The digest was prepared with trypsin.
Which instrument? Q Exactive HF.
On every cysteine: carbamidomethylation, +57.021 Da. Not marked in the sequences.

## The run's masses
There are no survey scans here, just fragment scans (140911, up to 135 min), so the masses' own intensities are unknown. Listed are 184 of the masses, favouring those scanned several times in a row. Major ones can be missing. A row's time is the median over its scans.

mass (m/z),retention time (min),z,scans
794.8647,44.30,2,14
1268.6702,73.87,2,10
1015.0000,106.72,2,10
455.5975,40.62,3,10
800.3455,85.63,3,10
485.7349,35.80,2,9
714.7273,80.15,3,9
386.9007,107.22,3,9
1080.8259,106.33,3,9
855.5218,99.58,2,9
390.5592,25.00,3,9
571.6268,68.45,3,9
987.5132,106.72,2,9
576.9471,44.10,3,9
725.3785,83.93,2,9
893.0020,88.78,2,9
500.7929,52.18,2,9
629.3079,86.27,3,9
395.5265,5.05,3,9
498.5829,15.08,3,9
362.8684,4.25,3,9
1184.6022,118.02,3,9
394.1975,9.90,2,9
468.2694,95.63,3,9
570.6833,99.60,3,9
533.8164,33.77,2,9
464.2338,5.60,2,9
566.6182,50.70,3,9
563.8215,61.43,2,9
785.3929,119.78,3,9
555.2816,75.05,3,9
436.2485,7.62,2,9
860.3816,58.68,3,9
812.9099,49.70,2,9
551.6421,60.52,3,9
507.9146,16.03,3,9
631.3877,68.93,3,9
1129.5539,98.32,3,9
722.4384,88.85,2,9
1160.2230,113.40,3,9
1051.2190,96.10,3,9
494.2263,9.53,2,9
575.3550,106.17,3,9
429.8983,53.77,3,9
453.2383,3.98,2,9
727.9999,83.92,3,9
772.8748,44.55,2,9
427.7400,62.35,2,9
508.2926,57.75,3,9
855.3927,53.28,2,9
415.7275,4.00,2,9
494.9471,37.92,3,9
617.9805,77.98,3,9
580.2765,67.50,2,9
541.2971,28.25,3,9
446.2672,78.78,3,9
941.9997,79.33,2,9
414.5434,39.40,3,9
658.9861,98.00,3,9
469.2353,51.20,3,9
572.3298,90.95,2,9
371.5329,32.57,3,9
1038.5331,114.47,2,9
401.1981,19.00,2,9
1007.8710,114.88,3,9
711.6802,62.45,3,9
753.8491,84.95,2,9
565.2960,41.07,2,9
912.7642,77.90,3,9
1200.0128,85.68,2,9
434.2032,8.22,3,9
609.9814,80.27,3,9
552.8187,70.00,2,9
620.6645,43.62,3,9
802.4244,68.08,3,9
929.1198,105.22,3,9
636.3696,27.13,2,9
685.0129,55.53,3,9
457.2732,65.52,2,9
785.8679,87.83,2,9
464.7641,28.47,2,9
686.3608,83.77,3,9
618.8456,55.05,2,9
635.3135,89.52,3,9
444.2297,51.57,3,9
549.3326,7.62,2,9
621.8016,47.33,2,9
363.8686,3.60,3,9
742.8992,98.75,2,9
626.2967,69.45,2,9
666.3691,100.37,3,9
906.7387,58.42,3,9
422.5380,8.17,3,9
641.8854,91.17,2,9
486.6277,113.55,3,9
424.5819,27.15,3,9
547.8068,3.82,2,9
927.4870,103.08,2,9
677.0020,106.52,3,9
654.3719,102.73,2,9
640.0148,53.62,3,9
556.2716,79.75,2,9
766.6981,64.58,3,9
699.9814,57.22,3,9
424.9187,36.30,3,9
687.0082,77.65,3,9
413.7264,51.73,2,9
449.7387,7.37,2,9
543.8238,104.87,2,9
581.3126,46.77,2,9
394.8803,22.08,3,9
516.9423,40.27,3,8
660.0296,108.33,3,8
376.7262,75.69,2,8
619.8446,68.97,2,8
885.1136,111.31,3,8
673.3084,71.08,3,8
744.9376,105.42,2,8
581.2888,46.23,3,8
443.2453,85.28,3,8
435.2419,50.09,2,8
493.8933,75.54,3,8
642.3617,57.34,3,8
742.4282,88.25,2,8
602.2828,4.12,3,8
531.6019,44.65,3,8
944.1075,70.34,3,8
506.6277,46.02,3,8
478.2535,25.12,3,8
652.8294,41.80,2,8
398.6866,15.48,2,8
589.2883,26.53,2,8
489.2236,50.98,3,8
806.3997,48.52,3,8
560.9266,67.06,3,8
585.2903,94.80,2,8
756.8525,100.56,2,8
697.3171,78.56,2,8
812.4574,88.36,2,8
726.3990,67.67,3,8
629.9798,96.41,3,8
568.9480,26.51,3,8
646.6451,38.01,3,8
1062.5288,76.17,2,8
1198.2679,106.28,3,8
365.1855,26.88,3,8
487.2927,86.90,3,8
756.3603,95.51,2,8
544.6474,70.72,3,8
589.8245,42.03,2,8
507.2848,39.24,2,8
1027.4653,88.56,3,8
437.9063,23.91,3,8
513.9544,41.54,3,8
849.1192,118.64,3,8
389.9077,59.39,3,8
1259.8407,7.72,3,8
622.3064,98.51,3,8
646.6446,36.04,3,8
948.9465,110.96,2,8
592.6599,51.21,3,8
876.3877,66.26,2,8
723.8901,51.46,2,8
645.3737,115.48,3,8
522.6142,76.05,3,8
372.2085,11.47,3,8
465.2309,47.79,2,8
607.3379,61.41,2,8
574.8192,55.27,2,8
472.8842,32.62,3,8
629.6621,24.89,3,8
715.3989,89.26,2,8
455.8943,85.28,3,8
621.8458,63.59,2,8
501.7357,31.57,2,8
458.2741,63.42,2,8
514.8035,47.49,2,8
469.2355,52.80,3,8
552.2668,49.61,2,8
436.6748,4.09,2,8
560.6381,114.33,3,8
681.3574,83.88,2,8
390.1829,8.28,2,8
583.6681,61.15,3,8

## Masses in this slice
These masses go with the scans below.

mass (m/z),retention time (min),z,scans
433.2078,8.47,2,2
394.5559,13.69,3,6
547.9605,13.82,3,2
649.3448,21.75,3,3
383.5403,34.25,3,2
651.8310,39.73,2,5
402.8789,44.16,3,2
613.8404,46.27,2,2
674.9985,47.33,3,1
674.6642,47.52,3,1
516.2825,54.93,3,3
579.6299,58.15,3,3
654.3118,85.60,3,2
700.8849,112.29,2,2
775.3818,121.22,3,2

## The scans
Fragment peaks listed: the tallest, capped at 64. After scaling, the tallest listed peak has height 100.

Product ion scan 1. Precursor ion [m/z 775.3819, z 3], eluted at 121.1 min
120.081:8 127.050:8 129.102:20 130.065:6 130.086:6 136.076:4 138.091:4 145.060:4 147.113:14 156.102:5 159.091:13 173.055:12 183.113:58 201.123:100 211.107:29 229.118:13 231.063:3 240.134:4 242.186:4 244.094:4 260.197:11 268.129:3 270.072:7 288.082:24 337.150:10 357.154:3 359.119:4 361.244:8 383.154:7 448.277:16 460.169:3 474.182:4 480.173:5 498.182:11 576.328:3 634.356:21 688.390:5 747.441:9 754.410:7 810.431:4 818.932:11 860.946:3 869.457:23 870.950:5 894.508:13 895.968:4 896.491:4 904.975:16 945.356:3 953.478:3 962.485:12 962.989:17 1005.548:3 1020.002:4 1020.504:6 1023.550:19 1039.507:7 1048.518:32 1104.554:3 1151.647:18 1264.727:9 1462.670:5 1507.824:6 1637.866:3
Leading candidate: EVGDDATEEQLKEFIW[+15.9949]GTLK (prob. 65%)
Identified fragments: 147.113 y1, 260.197 y2, 361.244 y3, 1507.824 y12, 754.410 y12²⁺, 818.932 y13²⁺, 869.457 y14²⁺, 904.975 y15²⁺, 962.485 y16²⁺, 1020.002 y17²⁺, 1048.518 y18²⁺, 229.118 b2, 129.102 y1-H2O, 130.086 y1-NH3, 242.186 y2-H2O, 860.946 y14-NH3²⁺, 895.968 y15-H2O²⁺, 953.478 y16-H2O²⁺, 1039.507 y18-H2O²⁺, 211.107 b2-H2O, 268.129 b3-H2O, 383.154 b4-H2O, 498.182 b5-H2O, 201.123 a2, 145.060 GD-CO internal, 173.055 GD internal, 231.063 DD internal, 288.082 GDD internal, 359.119 GDDA internal, 120.081 imm. F, 159.091 imm. W, 962.989 y16²⁺+i, 1020.504 y17²⁺+i

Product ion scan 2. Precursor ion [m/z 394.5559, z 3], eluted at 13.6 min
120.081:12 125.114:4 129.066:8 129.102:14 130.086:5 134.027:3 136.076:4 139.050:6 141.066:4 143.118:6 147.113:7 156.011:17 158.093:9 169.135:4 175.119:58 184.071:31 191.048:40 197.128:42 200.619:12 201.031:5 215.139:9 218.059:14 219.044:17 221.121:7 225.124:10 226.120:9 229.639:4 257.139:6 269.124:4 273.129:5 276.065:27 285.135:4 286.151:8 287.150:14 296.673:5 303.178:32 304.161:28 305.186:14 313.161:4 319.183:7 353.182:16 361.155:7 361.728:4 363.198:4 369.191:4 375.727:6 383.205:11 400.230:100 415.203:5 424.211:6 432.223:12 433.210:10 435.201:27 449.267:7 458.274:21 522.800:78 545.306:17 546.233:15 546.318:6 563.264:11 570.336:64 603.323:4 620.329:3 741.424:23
Leading candidate: HFRPVIEQR (prob. 99%)
Identified fragments: 175.119 y1, 303.178 y2, 432.223 y3, 545.306 y4, 741.424 y6, 449.267 y7²⁺, 522.800 y8²⁺, 285.135 b2, 221.121 b3²⁺, 319.183 b5²⁺, 375.727 b6²⁺, 158.093 y1-NH3, 286.151 y2-NH3, 424.211 b3-NH3, 620.329 b5-NH3, 257.139 a2, 120.081 imm. F

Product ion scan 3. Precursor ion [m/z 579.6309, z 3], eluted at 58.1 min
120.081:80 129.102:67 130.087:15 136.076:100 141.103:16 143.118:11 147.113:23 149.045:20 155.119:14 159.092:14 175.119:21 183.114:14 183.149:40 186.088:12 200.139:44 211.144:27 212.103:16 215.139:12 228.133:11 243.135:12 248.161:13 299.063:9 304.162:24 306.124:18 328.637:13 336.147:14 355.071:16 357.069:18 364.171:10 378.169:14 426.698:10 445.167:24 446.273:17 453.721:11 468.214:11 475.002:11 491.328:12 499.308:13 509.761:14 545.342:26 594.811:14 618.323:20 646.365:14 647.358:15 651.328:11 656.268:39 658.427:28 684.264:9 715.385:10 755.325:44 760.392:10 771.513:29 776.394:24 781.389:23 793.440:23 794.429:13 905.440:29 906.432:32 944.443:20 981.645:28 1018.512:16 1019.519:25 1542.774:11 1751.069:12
Leading candidate: RALSAFFYYAKDER (prob. 99%)
Identified fragments: 175.119 y1, 304.162 y2, 618.323 y5, 781.389 y6, 944.443 y7, 499.308 b5, 646.365 b6, 793.440 b7, 776.394 b7-NH3, 651.328 b11-NH3²⁺, 120.081 imm. F, 136.076 imm. Y

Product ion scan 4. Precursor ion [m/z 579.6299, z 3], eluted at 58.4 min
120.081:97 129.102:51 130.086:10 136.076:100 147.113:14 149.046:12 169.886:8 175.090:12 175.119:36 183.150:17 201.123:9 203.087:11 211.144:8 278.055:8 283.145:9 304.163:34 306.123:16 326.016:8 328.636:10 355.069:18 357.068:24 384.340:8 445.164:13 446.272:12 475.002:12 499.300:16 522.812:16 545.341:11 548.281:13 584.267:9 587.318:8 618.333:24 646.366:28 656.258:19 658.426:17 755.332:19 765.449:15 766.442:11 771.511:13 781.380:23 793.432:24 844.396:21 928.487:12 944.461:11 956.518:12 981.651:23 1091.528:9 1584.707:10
The same precursor as scan 3 and at about the same time. Shared peaks include scan 3's b5, b6, b7, y1, y2, y5, y6 and y7.
Leading candidate: RALSAFFYYAKDER (prob. 99%)
Identified fragments: 175.119 y1, 304.163 y2, 618.333 y5, 781.380 y6, 944.461 y7, 1091.528 y8, 499.300 b5, 646.366 b6, 793.432 b7, 956.518 b8, 765.449 a7, 201.123 LS internal, 120.081 imm. F, 136.076 imm. Y

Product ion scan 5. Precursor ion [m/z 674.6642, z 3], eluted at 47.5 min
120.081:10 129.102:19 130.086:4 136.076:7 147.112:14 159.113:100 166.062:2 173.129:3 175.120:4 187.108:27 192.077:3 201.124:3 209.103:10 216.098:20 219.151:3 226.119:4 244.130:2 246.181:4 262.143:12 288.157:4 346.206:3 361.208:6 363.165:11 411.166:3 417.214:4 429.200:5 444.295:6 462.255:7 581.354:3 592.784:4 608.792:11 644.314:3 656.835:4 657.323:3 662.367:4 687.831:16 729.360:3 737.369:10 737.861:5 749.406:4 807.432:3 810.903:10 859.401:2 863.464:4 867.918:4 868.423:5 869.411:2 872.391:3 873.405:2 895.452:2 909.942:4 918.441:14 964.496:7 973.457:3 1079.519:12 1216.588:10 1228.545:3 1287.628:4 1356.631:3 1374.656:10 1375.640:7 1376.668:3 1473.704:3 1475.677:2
Leading candidate: SVTNFVSAHDTNSSLTVDK (prob. 99%)
Identified fragments: 147.112 y1, 262.143 y2, 361.208 y3, 462.255 y4, 662.367 y6, 749.406 y7, 964.496 y9, 1079.519 y10, 1216.588 y11, 608.792 y11²⁺, 1287.628 y12, 644.314 y12²⁺, 1374.656 y13, 687.831 y13²⁺, 1473.704 y14, 737.369 y14²⁺, 810.903 y15²⁺, 867.918 y16²⁺, 918.441 y17²⁺, 187.108 b2, 288.157 b3, 129.102 y1-H2O, 130.086 y1-NH3, 244.130 y2-H2O, 1356.631 y13-H2O, 859.401 y16-NH3²⁺, 909.942 y17-NH3²⁺, 159.113 a2, 173.129 VT-CO internal, 201.124 VT internal, 209.103 AH internal, 216.098 TN internal, 363.165 TNF internal, 120.081 imm. F, 868.423 y16²⁺+i

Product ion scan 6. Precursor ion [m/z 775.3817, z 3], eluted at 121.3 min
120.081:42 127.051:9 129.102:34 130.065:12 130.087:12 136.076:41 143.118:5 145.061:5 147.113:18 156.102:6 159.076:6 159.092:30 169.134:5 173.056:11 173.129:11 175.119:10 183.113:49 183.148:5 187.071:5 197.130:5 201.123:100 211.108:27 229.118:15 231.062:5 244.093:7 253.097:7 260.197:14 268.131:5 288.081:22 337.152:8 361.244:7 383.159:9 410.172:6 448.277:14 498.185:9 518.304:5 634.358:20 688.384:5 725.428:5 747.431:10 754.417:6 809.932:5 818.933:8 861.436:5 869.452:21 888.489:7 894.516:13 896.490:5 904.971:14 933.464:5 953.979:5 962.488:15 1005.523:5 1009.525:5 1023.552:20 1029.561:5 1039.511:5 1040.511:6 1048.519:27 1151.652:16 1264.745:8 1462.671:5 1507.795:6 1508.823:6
Leading candidate: EVGDDATEEQLKEFIW[+15.9949]GTLK (prob. 70%)
Identified fragments: 147.113 y1, 260.197 y2, 361.244 y3, 1009.525 y8, 1507.795 y12, 754.417 y12²⁺, 818.933 y13²⁺, 869.452 y14²⁺, 904.971 y15²⁺, 962.488 y16²⁺, 1048.519 y18²⁺, 229.118 b2, 129.102 y1-H2O, 130.087 y1-NH3, 809.932 y13-H2O²⁺, 953.979 y16-NH3²⁺, 1039.511 y18-H2O²⁺, 211.108 b2-H2O, 268.131 b3-H2O, 383.159 b4-H2O, 498.185 b5-H2O, 201.123 a2, 145.061 GD-CO internal, 159.076 GT internal, 173.056 GD internal, 187.071 DA internal, 231.062 DD internal, 288.081 GDD internal, 120.081 imm. F, 159.092 imm. W

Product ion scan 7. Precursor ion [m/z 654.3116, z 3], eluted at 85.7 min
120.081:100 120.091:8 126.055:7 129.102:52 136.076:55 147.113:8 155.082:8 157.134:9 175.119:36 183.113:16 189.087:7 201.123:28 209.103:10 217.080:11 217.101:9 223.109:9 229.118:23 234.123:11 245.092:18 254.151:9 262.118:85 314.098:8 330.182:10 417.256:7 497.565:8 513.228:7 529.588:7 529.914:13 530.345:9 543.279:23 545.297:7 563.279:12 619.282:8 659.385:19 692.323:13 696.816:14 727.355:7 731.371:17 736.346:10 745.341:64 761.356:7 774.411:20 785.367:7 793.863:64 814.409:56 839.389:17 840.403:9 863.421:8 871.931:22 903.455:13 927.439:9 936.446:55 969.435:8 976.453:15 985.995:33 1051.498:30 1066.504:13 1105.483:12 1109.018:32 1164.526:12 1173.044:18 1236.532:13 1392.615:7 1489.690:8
Leading candidate: FNLPPGVMEHFETATRD (prob. 99%)
Identified fragments: 563.279 y5, 692.323 y6, 839.389 y7, 976.453 y8, 1105.483 y9, 1236.532 y10, 1392.615 y12, 696.816 y12²⁺, 1489.690 y13, 745.341 y13²⁺, 793.863 y14²⁺, 262.118 b2, 223.109 y4-NH3²⁺, 736.346 y13-H2O²⁺, 245.092 b2-NH3, 234.123 a2, 254.151 PGV internal, 120.081 imm. F

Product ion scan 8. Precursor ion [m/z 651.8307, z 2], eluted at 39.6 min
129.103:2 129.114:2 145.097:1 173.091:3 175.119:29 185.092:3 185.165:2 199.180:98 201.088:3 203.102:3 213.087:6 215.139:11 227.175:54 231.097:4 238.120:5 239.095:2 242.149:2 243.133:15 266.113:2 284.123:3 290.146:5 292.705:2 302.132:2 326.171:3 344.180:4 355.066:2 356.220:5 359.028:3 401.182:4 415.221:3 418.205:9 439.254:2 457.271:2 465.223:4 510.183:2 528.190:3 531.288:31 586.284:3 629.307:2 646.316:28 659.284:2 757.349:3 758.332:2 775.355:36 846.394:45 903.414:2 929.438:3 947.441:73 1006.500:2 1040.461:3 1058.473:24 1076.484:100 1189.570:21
Leading candidate: unidentified

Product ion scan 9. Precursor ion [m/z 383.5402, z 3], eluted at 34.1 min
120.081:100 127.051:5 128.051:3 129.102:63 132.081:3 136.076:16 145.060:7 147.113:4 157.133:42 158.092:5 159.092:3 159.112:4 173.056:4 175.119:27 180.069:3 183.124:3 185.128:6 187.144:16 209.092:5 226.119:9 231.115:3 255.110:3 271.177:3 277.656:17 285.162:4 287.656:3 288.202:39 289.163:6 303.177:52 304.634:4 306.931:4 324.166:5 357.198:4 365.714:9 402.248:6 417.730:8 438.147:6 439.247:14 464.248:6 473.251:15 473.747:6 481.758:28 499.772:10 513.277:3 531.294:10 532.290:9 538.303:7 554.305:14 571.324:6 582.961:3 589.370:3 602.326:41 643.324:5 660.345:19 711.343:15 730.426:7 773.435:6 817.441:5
Leading candidate: DGVFKAELNR (prob. 99%)
Identified fragments: 175.119 y1, 289.163 y2, 402.248 y3, 531.294 y4, 602.326 y5, 730.426 y6, 365.714 y6²⁺, 439.247 y7²⁺, 173.056 b2, 158.092 y1-NH3, 513.277 y4-H2O, 357.198 y6-NH3²⁺, 145.060 a2, 120.081 imm. F

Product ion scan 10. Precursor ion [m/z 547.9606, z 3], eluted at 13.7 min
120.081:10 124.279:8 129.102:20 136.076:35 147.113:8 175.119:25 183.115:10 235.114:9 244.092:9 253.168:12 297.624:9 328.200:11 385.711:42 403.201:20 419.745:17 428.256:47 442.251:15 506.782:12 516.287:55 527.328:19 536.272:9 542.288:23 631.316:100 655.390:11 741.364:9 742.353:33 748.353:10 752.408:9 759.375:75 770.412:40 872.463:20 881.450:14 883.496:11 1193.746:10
Leading candidate: LREKQDLQDLNNR (prob. 99%)
Identified fragments: 175.119 y1, 403.201 y3, 516.287 y4, 631.316 y5, 759.375 y6, 872.463 y7, 527.328 b4, 655.390 b5, 328.200 b5²⁺, 770.412 b6, 385.711 b6²⁺, 883.496 b7, 442.251 b7²⁺, 741.364 y6-H2O, 742.353 y6-NH3, 253.168 b2-NH3, 752.408 b6-H2O, 542.288 prec-NH3³⁺, 244.092 QD internal

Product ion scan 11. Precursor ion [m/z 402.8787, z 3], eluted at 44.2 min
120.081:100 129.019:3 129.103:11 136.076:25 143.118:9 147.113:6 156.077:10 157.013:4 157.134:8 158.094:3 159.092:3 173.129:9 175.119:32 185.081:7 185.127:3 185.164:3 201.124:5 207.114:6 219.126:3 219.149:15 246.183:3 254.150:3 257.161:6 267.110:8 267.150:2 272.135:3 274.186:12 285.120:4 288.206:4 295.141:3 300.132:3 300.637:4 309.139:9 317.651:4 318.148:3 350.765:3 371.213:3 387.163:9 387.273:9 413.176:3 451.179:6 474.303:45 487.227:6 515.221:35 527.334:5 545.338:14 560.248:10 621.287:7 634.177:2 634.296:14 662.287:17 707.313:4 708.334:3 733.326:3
Leading candidate: DRDQFASLVR (prob. 99%)
Identified fragments: 175.119 y1, 274.186 y2, 387.273 y3, 474.303 y4, 545.338 y5, 272.135 b2, 387.163 b3, 515.221 b4, 662.287 b5, 733.326 b6, 158.094 y1-NH3, 257.161 y2-NH3, 527.334 y5-H2O, 185.081 b3-H2O²⁺, 487.227 a4, 634.296 a5, 173.129 SL-CO internal, 201.124 SL internal, 120.081 imm. F

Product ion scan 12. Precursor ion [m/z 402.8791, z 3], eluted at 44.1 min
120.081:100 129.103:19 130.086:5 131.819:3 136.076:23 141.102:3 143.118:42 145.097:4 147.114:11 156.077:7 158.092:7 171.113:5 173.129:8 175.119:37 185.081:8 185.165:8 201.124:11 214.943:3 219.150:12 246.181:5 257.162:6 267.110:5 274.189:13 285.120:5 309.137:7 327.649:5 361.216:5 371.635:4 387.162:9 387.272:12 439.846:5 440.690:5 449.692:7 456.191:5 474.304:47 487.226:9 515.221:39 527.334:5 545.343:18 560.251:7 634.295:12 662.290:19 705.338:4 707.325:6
The same precursor as scan 11 and at about the same time. Shared peaks include that scan's b3, b4, b5, y1, y2, y3, y4 and y5.
Leading candidate: DRDQFASLVR (prob. 99%)
Identified fragments: 175.119 y1, 274.189 y2, 387.272 y3, 474.304 y4, 545.343 y5, 387.162 b3, 515.221 b4, 662.290 b5, 158.092 y1-NH3, 257.162 y2-NH3, 527.334 y5-H2O, 185.081 b3-H2O²⁺, 487.226 a4, 634.295 a5, 173.129 SL-CO internal, 201.124 SL internal, 120.081 imm. F

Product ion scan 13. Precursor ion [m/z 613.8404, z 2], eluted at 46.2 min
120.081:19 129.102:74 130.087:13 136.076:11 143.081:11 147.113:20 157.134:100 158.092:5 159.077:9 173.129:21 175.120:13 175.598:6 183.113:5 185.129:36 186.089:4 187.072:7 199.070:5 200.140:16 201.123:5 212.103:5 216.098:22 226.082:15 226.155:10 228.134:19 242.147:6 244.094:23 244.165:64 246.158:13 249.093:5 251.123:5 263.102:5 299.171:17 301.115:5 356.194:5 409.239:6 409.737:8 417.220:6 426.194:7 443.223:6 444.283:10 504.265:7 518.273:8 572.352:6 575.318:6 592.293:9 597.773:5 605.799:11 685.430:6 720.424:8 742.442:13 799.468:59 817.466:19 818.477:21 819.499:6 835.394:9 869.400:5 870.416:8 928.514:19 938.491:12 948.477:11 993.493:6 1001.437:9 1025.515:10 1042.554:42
Leading candidate: ALNEGGLQSLPK (prob. 99%)
Identified fragments: 147.113 y1, 244.165 y2, 444.283 y4, 572.352 y5, 685.430 y6, 742.442 y7, 799.468 y8, 928.514 y9, 1042.554 y10, 185.129 b2, 299.171 b3, 129.102 y1-H2O, 130.087 y1-NH3, 226.155 y2-H2O, 1025.515 y10-NH3, 157.134 a2, 159.077 EG-CO internal, 173.129 SL-CO internal, 183.113 SL-H2O internal, 187.072 EG internal, 200.140 LN-CO internal, 201.123 SL internal, 216.098 QS internal, 226.082 NE-H2O internal, 228.134 LN internal, 244.094 NE internal, 301.115 NEG internal, 356.194 GGLQ internal

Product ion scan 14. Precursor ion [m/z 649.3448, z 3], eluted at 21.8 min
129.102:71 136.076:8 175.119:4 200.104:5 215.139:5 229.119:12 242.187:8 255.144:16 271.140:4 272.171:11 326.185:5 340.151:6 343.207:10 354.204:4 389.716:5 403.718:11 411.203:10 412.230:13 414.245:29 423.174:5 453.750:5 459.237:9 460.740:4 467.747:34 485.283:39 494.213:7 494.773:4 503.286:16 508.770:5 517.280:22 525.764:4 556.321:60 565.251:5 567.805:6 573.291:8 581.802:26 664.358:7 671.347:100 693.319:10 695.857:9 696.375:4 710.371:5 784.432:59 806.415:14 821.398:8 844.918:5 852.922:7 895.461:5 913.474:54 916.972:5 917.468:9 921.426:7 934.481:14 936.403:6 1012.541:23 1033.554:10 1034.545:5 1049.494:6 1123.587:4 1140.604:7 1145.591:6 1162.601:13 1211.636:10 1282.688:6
Leading candidate: IKNNGHAAQVEIDAAAAPR (prob. 99%)
Identified fragments: 175.119 y1, 272.171 y2, 343.207 y3, 414.245 y4, 485.283 y5, 556.321 y6, 671.347 y7, 784.432 y8, 913.474 y9, 1012.541 y10, 1140.604 y11, 1211.636 y12, 1282.688 y13, 710.371 y14²⁺, 852.922 y17²⁺, 916.972 y18²⁺, 242.187 b2, 664.358 b6, 403.718 b8²⁺, 934.481 b9, 467.747 b9²⁺, 1033.554 b10, 517.280 b10²⁺, 1162.601 b11, 581.802 b11²⁺, 695.857 b13²⁺, 255.144 y2-NH3, 326.185 y3-NH3, 895.461 y9-H2O, 917.468 b9-NH3, 459.237 b9-NH3²⁺, 508.770 b10-NH3²⁺, 573.291 b11-NH3²⁺, 200.104 AQ internal, 229.119 VE internal, 271.140 AAQ internal, 423.174 NNGH internal

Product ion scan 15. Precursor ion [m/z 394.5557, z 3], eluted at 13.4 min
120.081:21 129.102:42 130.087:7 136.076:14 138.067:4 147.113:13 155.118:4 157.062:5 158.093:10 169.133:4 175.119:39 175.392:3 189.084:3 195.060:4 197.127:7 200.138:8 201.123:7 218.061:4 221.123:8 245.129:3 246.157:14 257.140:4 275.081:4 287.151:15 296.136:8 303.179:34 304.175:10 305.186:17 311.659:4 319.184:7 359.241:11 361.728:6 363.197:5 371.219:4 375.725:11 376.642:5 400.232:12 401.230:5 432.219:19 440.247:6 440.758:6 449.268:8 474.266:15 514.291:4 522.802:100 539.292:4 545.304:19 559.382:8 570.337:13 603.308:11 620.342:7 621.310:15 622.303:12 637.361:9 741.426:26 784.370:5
Same precursor as scan 2 and at about the same time. Shared peaks include scan 2's b6²⁺, y1, y2, y3, y4, y6, y7²⁺ and y8²⁺.
Leading candidate: HFRPVIEQR (prob. 99%)
Identified fragments: 175.119 y1, 303.179 y2, 432.219 y3, 545.304 y4, 741.426 y6, 371.219 y6²⁺, 449.268 y7²⁺, 522.802 y8²⁺, 221.123 b3²⁺, 637.361 b5, 319.184 b5²⁺, 375.725 b6²⁺, 440.247 b7²⁺, 158.093 y1-NH3, 440.758 y7-NH3²⁺, 514.291 y8-NH3²⁺, 257.140 a2, 169.133 PV-CO internal, 197.127 PV internal, 304.175 FR internal, 401.230 FRP internal, 120.081 imm. F

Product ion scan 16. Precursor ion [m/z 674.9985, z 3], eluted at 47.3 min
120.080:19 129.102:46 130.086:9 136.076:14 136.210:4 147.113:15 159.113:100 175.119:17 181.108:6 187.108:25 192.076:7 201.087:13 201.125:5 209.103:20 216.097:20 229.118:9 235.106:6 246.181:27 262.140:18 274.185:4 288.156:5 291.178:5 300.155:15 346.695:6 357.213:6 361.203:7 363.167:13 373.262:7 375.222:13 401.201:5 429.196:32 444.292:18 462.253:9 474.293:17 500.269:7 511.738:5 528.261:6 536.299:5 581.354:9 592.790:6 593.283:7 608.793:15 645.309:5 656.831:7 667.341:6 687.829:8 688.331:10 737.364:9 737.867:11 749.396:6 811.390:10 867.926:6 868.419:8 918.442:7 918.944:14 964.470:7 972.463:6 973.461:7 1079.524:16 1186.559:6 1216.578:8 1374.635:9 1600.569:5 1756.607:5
Leading candidate: SVTNFVSAHDTNSSLTVDK as its M+1 isotope (prob. 99%)
Identified fragments: 147.113 y1, 262.140 y2, 181.108 y3²⁺, 462.253 y4, 749.396 y7, 1079.524 y10, 1216.578 y11, 608.793 y11²⁺, 1374.635 y13, 687.829 y13²⁺, 737.364 y14²⁺, 867.926 y16²⁺, 918.442 y17²⁺, 187.108 b2, 288.156 b3, 129.102 y1-H2O, 130.086 y1-NH3, 159.113 a2, 363.167 TNF internal, 120.080 imm. F, 688.331 y13²⁺+i, 737.867 y14²⁺+i, 918.944 y17²⁺+i

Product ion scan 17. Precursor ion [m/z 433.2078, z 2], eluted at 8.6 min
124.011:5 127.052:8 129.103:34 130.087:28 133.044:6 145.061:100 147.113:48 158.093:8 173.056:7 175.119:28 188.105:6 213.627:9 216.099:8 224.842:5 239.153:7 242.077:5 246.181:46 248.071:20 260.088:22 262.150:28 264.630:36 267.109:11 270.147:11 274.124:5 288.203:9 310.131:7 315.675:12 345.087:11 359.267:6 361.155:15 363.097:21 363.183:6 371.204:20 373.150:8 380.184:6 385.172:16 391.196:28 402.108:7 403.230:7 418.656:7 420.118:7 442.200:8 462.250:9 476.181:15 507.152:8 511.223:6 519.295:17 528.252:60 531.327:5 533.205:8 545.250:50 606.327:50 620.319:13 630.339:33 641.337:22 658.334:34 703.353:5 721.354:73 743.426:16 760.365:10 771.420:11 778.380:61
Leading candidate: SGDSCIVK (prob. 99%)
Identified fragments: 147.113 y1, 246.181 y2, 359.267 y3, 519.295 y4, 606.327 y5, 721.354 y6, 778.380 y7, 145.061 b2, 260.088 b3, 507.152 b5, 129.103 y1-H2O, 130.087 y1-NH3, 703.353 y6-H2O, 760.365 y7-H2O, 127.052 b2-H2O, 242.077 b3-H2O, 173.056 GD internal, 248.071 SC internal, 274.124 CI internal, 345.087 DSC-H2O internal, 361.155 SCI internal, 363.097 DSC internal, 420.118 GDSC internal, 476.181 DSCI internal, 133.044 imm. C(cam)

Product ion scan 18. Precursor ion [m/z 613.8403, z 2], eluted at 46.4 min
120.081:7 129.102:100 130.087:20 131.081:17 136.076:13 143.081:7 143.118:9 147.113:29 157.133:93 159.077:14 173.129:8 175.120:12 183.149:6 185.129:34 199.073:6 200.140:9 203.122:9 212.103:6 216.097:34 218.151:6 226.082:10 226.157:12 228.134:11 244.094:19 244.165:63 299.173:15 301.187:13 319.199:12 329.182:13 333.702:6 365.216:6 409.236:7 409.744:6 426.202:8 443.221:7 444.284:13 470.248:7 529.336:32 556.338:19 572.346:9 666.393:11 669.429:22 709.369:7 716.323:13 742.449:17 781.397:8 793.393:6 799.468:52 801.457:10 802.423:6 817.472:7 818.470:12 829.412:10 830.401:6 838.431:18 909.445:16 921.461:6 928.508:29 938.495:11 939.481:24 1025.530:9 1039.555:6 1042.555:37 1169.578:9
Same precursor as scan 13 and at about the same time. The peaks in common include scan 13's y1, y2, y4, y5, y7, y8, y9 and y10.
Leading candidate: ALNEGGLQSLPK (prob. 99%)
Identified fragments: 147.113 y1, 244.165 y2, 444.284 y4, 572.346 y5, 742.449 y7, 799.468 y8, 928.508 y9, 1042.555 y10, 185.129 b2, 299.173 b3, 129.102 y1-H2O, 130.087 y1-NH3, 226.157 y2-H2O, 1025.530 y10-NH3, 157.133 a2, 226.082 EGG-H2O internal, 228.134 GGL internal, 244.094 EGG internal
Probable second peptide in the scan: SAGIKVIMVTGDHPITAK [z=3] - 159.077 b2, 216.097 b3, 218.151 y2, 319.199 y3, 329.182 b4, 529.336 y5, 666.393 y6, 669.429 b7

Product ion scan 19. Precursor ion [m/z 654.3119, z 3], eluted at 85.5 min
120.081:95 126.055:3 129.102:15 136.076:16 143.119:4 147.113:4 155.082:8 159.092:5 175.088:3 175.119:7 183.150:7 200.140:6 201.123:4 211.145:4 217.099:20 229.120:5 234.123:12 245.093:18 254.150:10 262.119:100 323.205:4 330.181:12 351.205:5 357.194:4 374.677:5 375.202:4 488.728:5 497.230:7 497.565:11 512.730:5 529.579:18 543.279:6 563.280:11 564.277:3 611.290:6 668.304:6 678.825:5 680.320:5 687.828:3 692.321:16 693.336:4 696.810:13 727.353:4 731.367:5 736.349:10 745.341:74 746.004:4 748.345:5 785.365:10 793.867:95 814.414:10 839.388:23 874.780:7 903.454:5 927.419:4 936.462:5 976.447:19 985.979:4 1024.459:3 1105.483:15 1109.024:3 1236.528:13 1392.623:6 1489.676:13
The same precursor as scan 7 and at about the same time. Shared peaks include scan 7's y8, y9, y10, y12, y12²⁺, y13, y13²⁺ and y14²⁺.
Leading candidate: FNLPPGVMEHFETATRD (prob. 99%)
Identified fragments: 563.280 y5, 692.321 y6, 839.388 y7, 976.447 y8, 488.728 y8²⁺, 1105.483 y9, 1236.528 y10, 668.304 y11²⁺, 1392.623 y12, 696.810 y12²⁺, 1489.676 y13, 745.341 y13²⁺, 793.867 y14²⁺, 529.579 y14³⁺, 262.119 b2, 375.202 b3, 245.093 b2-NH3, 357.194 b3-H2O, 234.123 a2, 155.082 PG internal, 183.150 LP-CO internal, 211.145 LP internal, 254.150 PGV internal, 351.205 PPGV internal, 611.290 PPGVME internal, 120.081 imm. F

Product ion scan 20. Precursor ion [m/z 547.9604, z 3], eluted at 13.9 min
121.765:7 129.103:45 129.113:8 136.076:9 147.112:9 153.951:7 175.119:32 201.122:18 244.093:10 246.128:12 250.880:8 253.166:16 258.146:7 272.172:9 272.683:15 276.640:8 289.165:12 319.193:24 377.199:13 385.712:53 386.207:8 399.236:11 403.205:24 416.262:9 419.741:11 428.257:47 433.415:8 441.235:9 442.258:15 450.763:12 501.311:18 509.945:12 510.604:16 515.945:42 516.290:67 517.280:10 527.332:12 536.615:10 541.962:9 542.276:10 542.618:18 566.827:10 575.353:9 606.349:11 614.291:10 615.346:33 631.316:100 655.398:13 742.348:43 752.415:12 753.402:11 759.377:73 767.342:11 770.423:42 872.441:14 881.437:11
Same precursor as scan 10 and at about the same time. Shared peaks include that scan's b6, b6²⁺, b7²⁺, y1, y3, y4, y5 and y6.
Leading candidate: LREKQDLQDLNNR (prob. 99%)
Identified fragments: 175.119 y1, 289.165 y2, 403.205 y3, 516.290 y4, 631.316 y5, 759.377 y6, 399.236 b3, 527.332 b4, 655.398 b5, 770.423 b6, 385.712 b6²⁺, 442.258 b7²⁺, 614.291 y5-NH3, 742.348 y6-NH3, 253.166 b2-NH3, 319.193 b5-H2O²⁺, 752.415 b6-H2O, 753.402 b6-NH3, 377.199 b6-NH3²⁺, 541.962 prec-H2O³⁺, 542.276 prec-NH3³⁺, 244.093 QD internal, 258.146 EK internal, 386.207 EKQ internal, 129.113 imm. R

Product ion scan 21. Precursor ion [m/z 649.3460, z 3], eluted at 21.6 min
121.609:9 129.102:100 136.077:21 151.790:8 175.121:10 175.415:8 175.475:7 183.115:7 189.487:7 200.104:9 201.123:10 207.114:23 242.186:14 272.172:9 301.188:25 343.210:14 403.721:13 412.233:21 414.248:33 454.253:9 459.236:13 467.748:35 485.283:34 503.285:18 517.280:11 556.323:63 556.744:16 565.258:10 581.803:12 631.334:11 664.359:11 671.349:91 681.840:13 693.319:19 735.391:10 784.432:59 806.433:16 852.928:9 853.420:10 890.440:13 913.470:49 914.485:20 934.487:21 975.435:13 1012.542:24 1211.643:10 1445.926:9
The same precursor as scan 14 and at about the same time. Recurring here: scan 14's y5, y6, y7, y8, y9, y10, y12 and y17²⁺.
Leading candidate: IKNNGHAAQVEIDAAAAPR (prob. 99%)
Identified fragments: 175.121 y1, 272.172 y2, 343.210 y3, 414.248 y4, 485.283 y5, 556.323 y6, 671.349 y7, 784.432 y8, 913.470 y9, 1012.542 y10, 1211.643 y12, 852.928 y17²⁺, 242.186 b2, 664.359 b6, 735.391 b7, 806.433 b8, 403.721 b8²⁺, 934.487 b9, 467.748 b9²⁺, 517.280 b10²⁺, 581.803 b11²⁺, 459.236 b9-NH3²⁺, 200.104 AQ internal

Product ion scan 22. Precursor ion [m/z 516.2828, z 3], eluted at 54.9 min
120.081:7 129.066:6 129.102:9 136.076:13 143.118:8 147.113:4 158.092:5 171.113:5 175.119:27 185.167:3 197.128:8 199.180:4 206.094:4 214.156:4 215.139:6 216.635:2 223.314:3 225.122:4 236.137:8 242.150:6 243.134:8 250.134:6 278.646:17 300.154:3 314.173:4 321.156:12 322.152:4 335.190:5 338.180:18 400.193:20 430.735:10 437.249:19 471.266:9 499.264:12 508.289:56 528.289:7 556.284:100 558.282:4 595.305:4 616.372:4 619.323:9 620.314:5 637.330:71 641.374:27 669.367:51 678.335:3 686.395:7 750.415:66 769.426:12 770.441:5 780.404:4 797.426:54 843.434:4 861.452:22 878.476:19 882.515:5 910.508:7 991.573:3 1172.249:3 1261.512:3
Leading candidate: RIVADNGALDIAYR (prob. 90%)
Identified fragments: 175.119 y1, 338.180 y2, 637.330 y5, 750.415 y6, 878.476 y8, 669.367 b6, 335.190 b6²⁺, 797.426 b8, 910.508 b9, 158.092 y1-NH3, 321.156 y2-NH3, 619.323 y5-H2O, 861.452 y8-NH3, 430.735 y8-H2O²⁺, 780.404 b8-NH3, 641.374 a6, 769.426 a8, 882.515 a9, 129.066 GA internal, 143.118 VA-CO internal, 171.113 VA internal, 242.150 GAL internal, 300.154 ALD internal, 136.076 imm. Y

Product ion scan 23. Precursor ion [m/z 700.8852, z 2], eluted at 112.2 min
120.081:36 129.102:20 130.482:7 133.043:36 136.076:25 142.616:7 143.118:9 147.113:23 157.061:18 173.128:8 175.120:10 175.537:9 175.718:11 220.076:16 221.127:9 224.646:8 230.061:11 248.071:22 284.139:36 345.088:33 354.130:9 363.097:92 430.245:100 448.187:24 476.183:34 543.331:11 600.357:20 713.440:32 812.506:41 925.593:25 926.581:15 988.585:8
Leading candidate: CSDLIVLGLPWK (prob. 99%)
Identified fragments: 147.113 y1, 430.245 y3, 543.331 y4, 600.357 y5, 713.440 y6, 812.506 y7, 925.593 y8, 248.071 b2, 363.097 b3, 476.183 b4, 129.102 y1-H2O, 230.061 b2-H2O, 345.088 b3-H2O, 133.043 a1, 220.076 a2, 448.187 a4, 284.139 PW internal

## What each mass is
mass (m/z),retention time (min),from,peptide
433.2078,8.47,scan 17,SGDSCIVK
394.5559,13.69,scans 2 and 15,HFRPVIEQR
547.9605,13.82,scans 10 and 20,LREKQDLQDLNNR
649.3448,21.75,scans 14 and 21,IKNNGHAAQVEIDAAAAPR
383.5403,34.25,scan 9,DGVFKAELNR
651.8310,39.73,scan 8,no label
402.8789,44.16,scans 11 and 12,DRDQFASLVR
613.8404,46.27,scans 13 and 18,ALNEGGLQSLPK
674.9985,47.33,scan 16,SVTNFVSAHDTNSSLTVDK as its M+1 isotope
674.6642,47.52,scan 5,SVTNFVSAHDTNSSLTVDK
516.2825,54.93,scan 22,RIVADNGALDIAYR
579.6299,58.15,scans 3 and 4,RALSAFFYYAKDER
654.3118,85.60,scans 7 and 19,FNLPPGVMEHFETATRD
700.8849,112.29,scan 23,CSDLIVLGLPWK
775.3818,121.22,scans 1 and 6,EVGDDATEEQLKEFIW[+15.9949]GTLK (uncertain)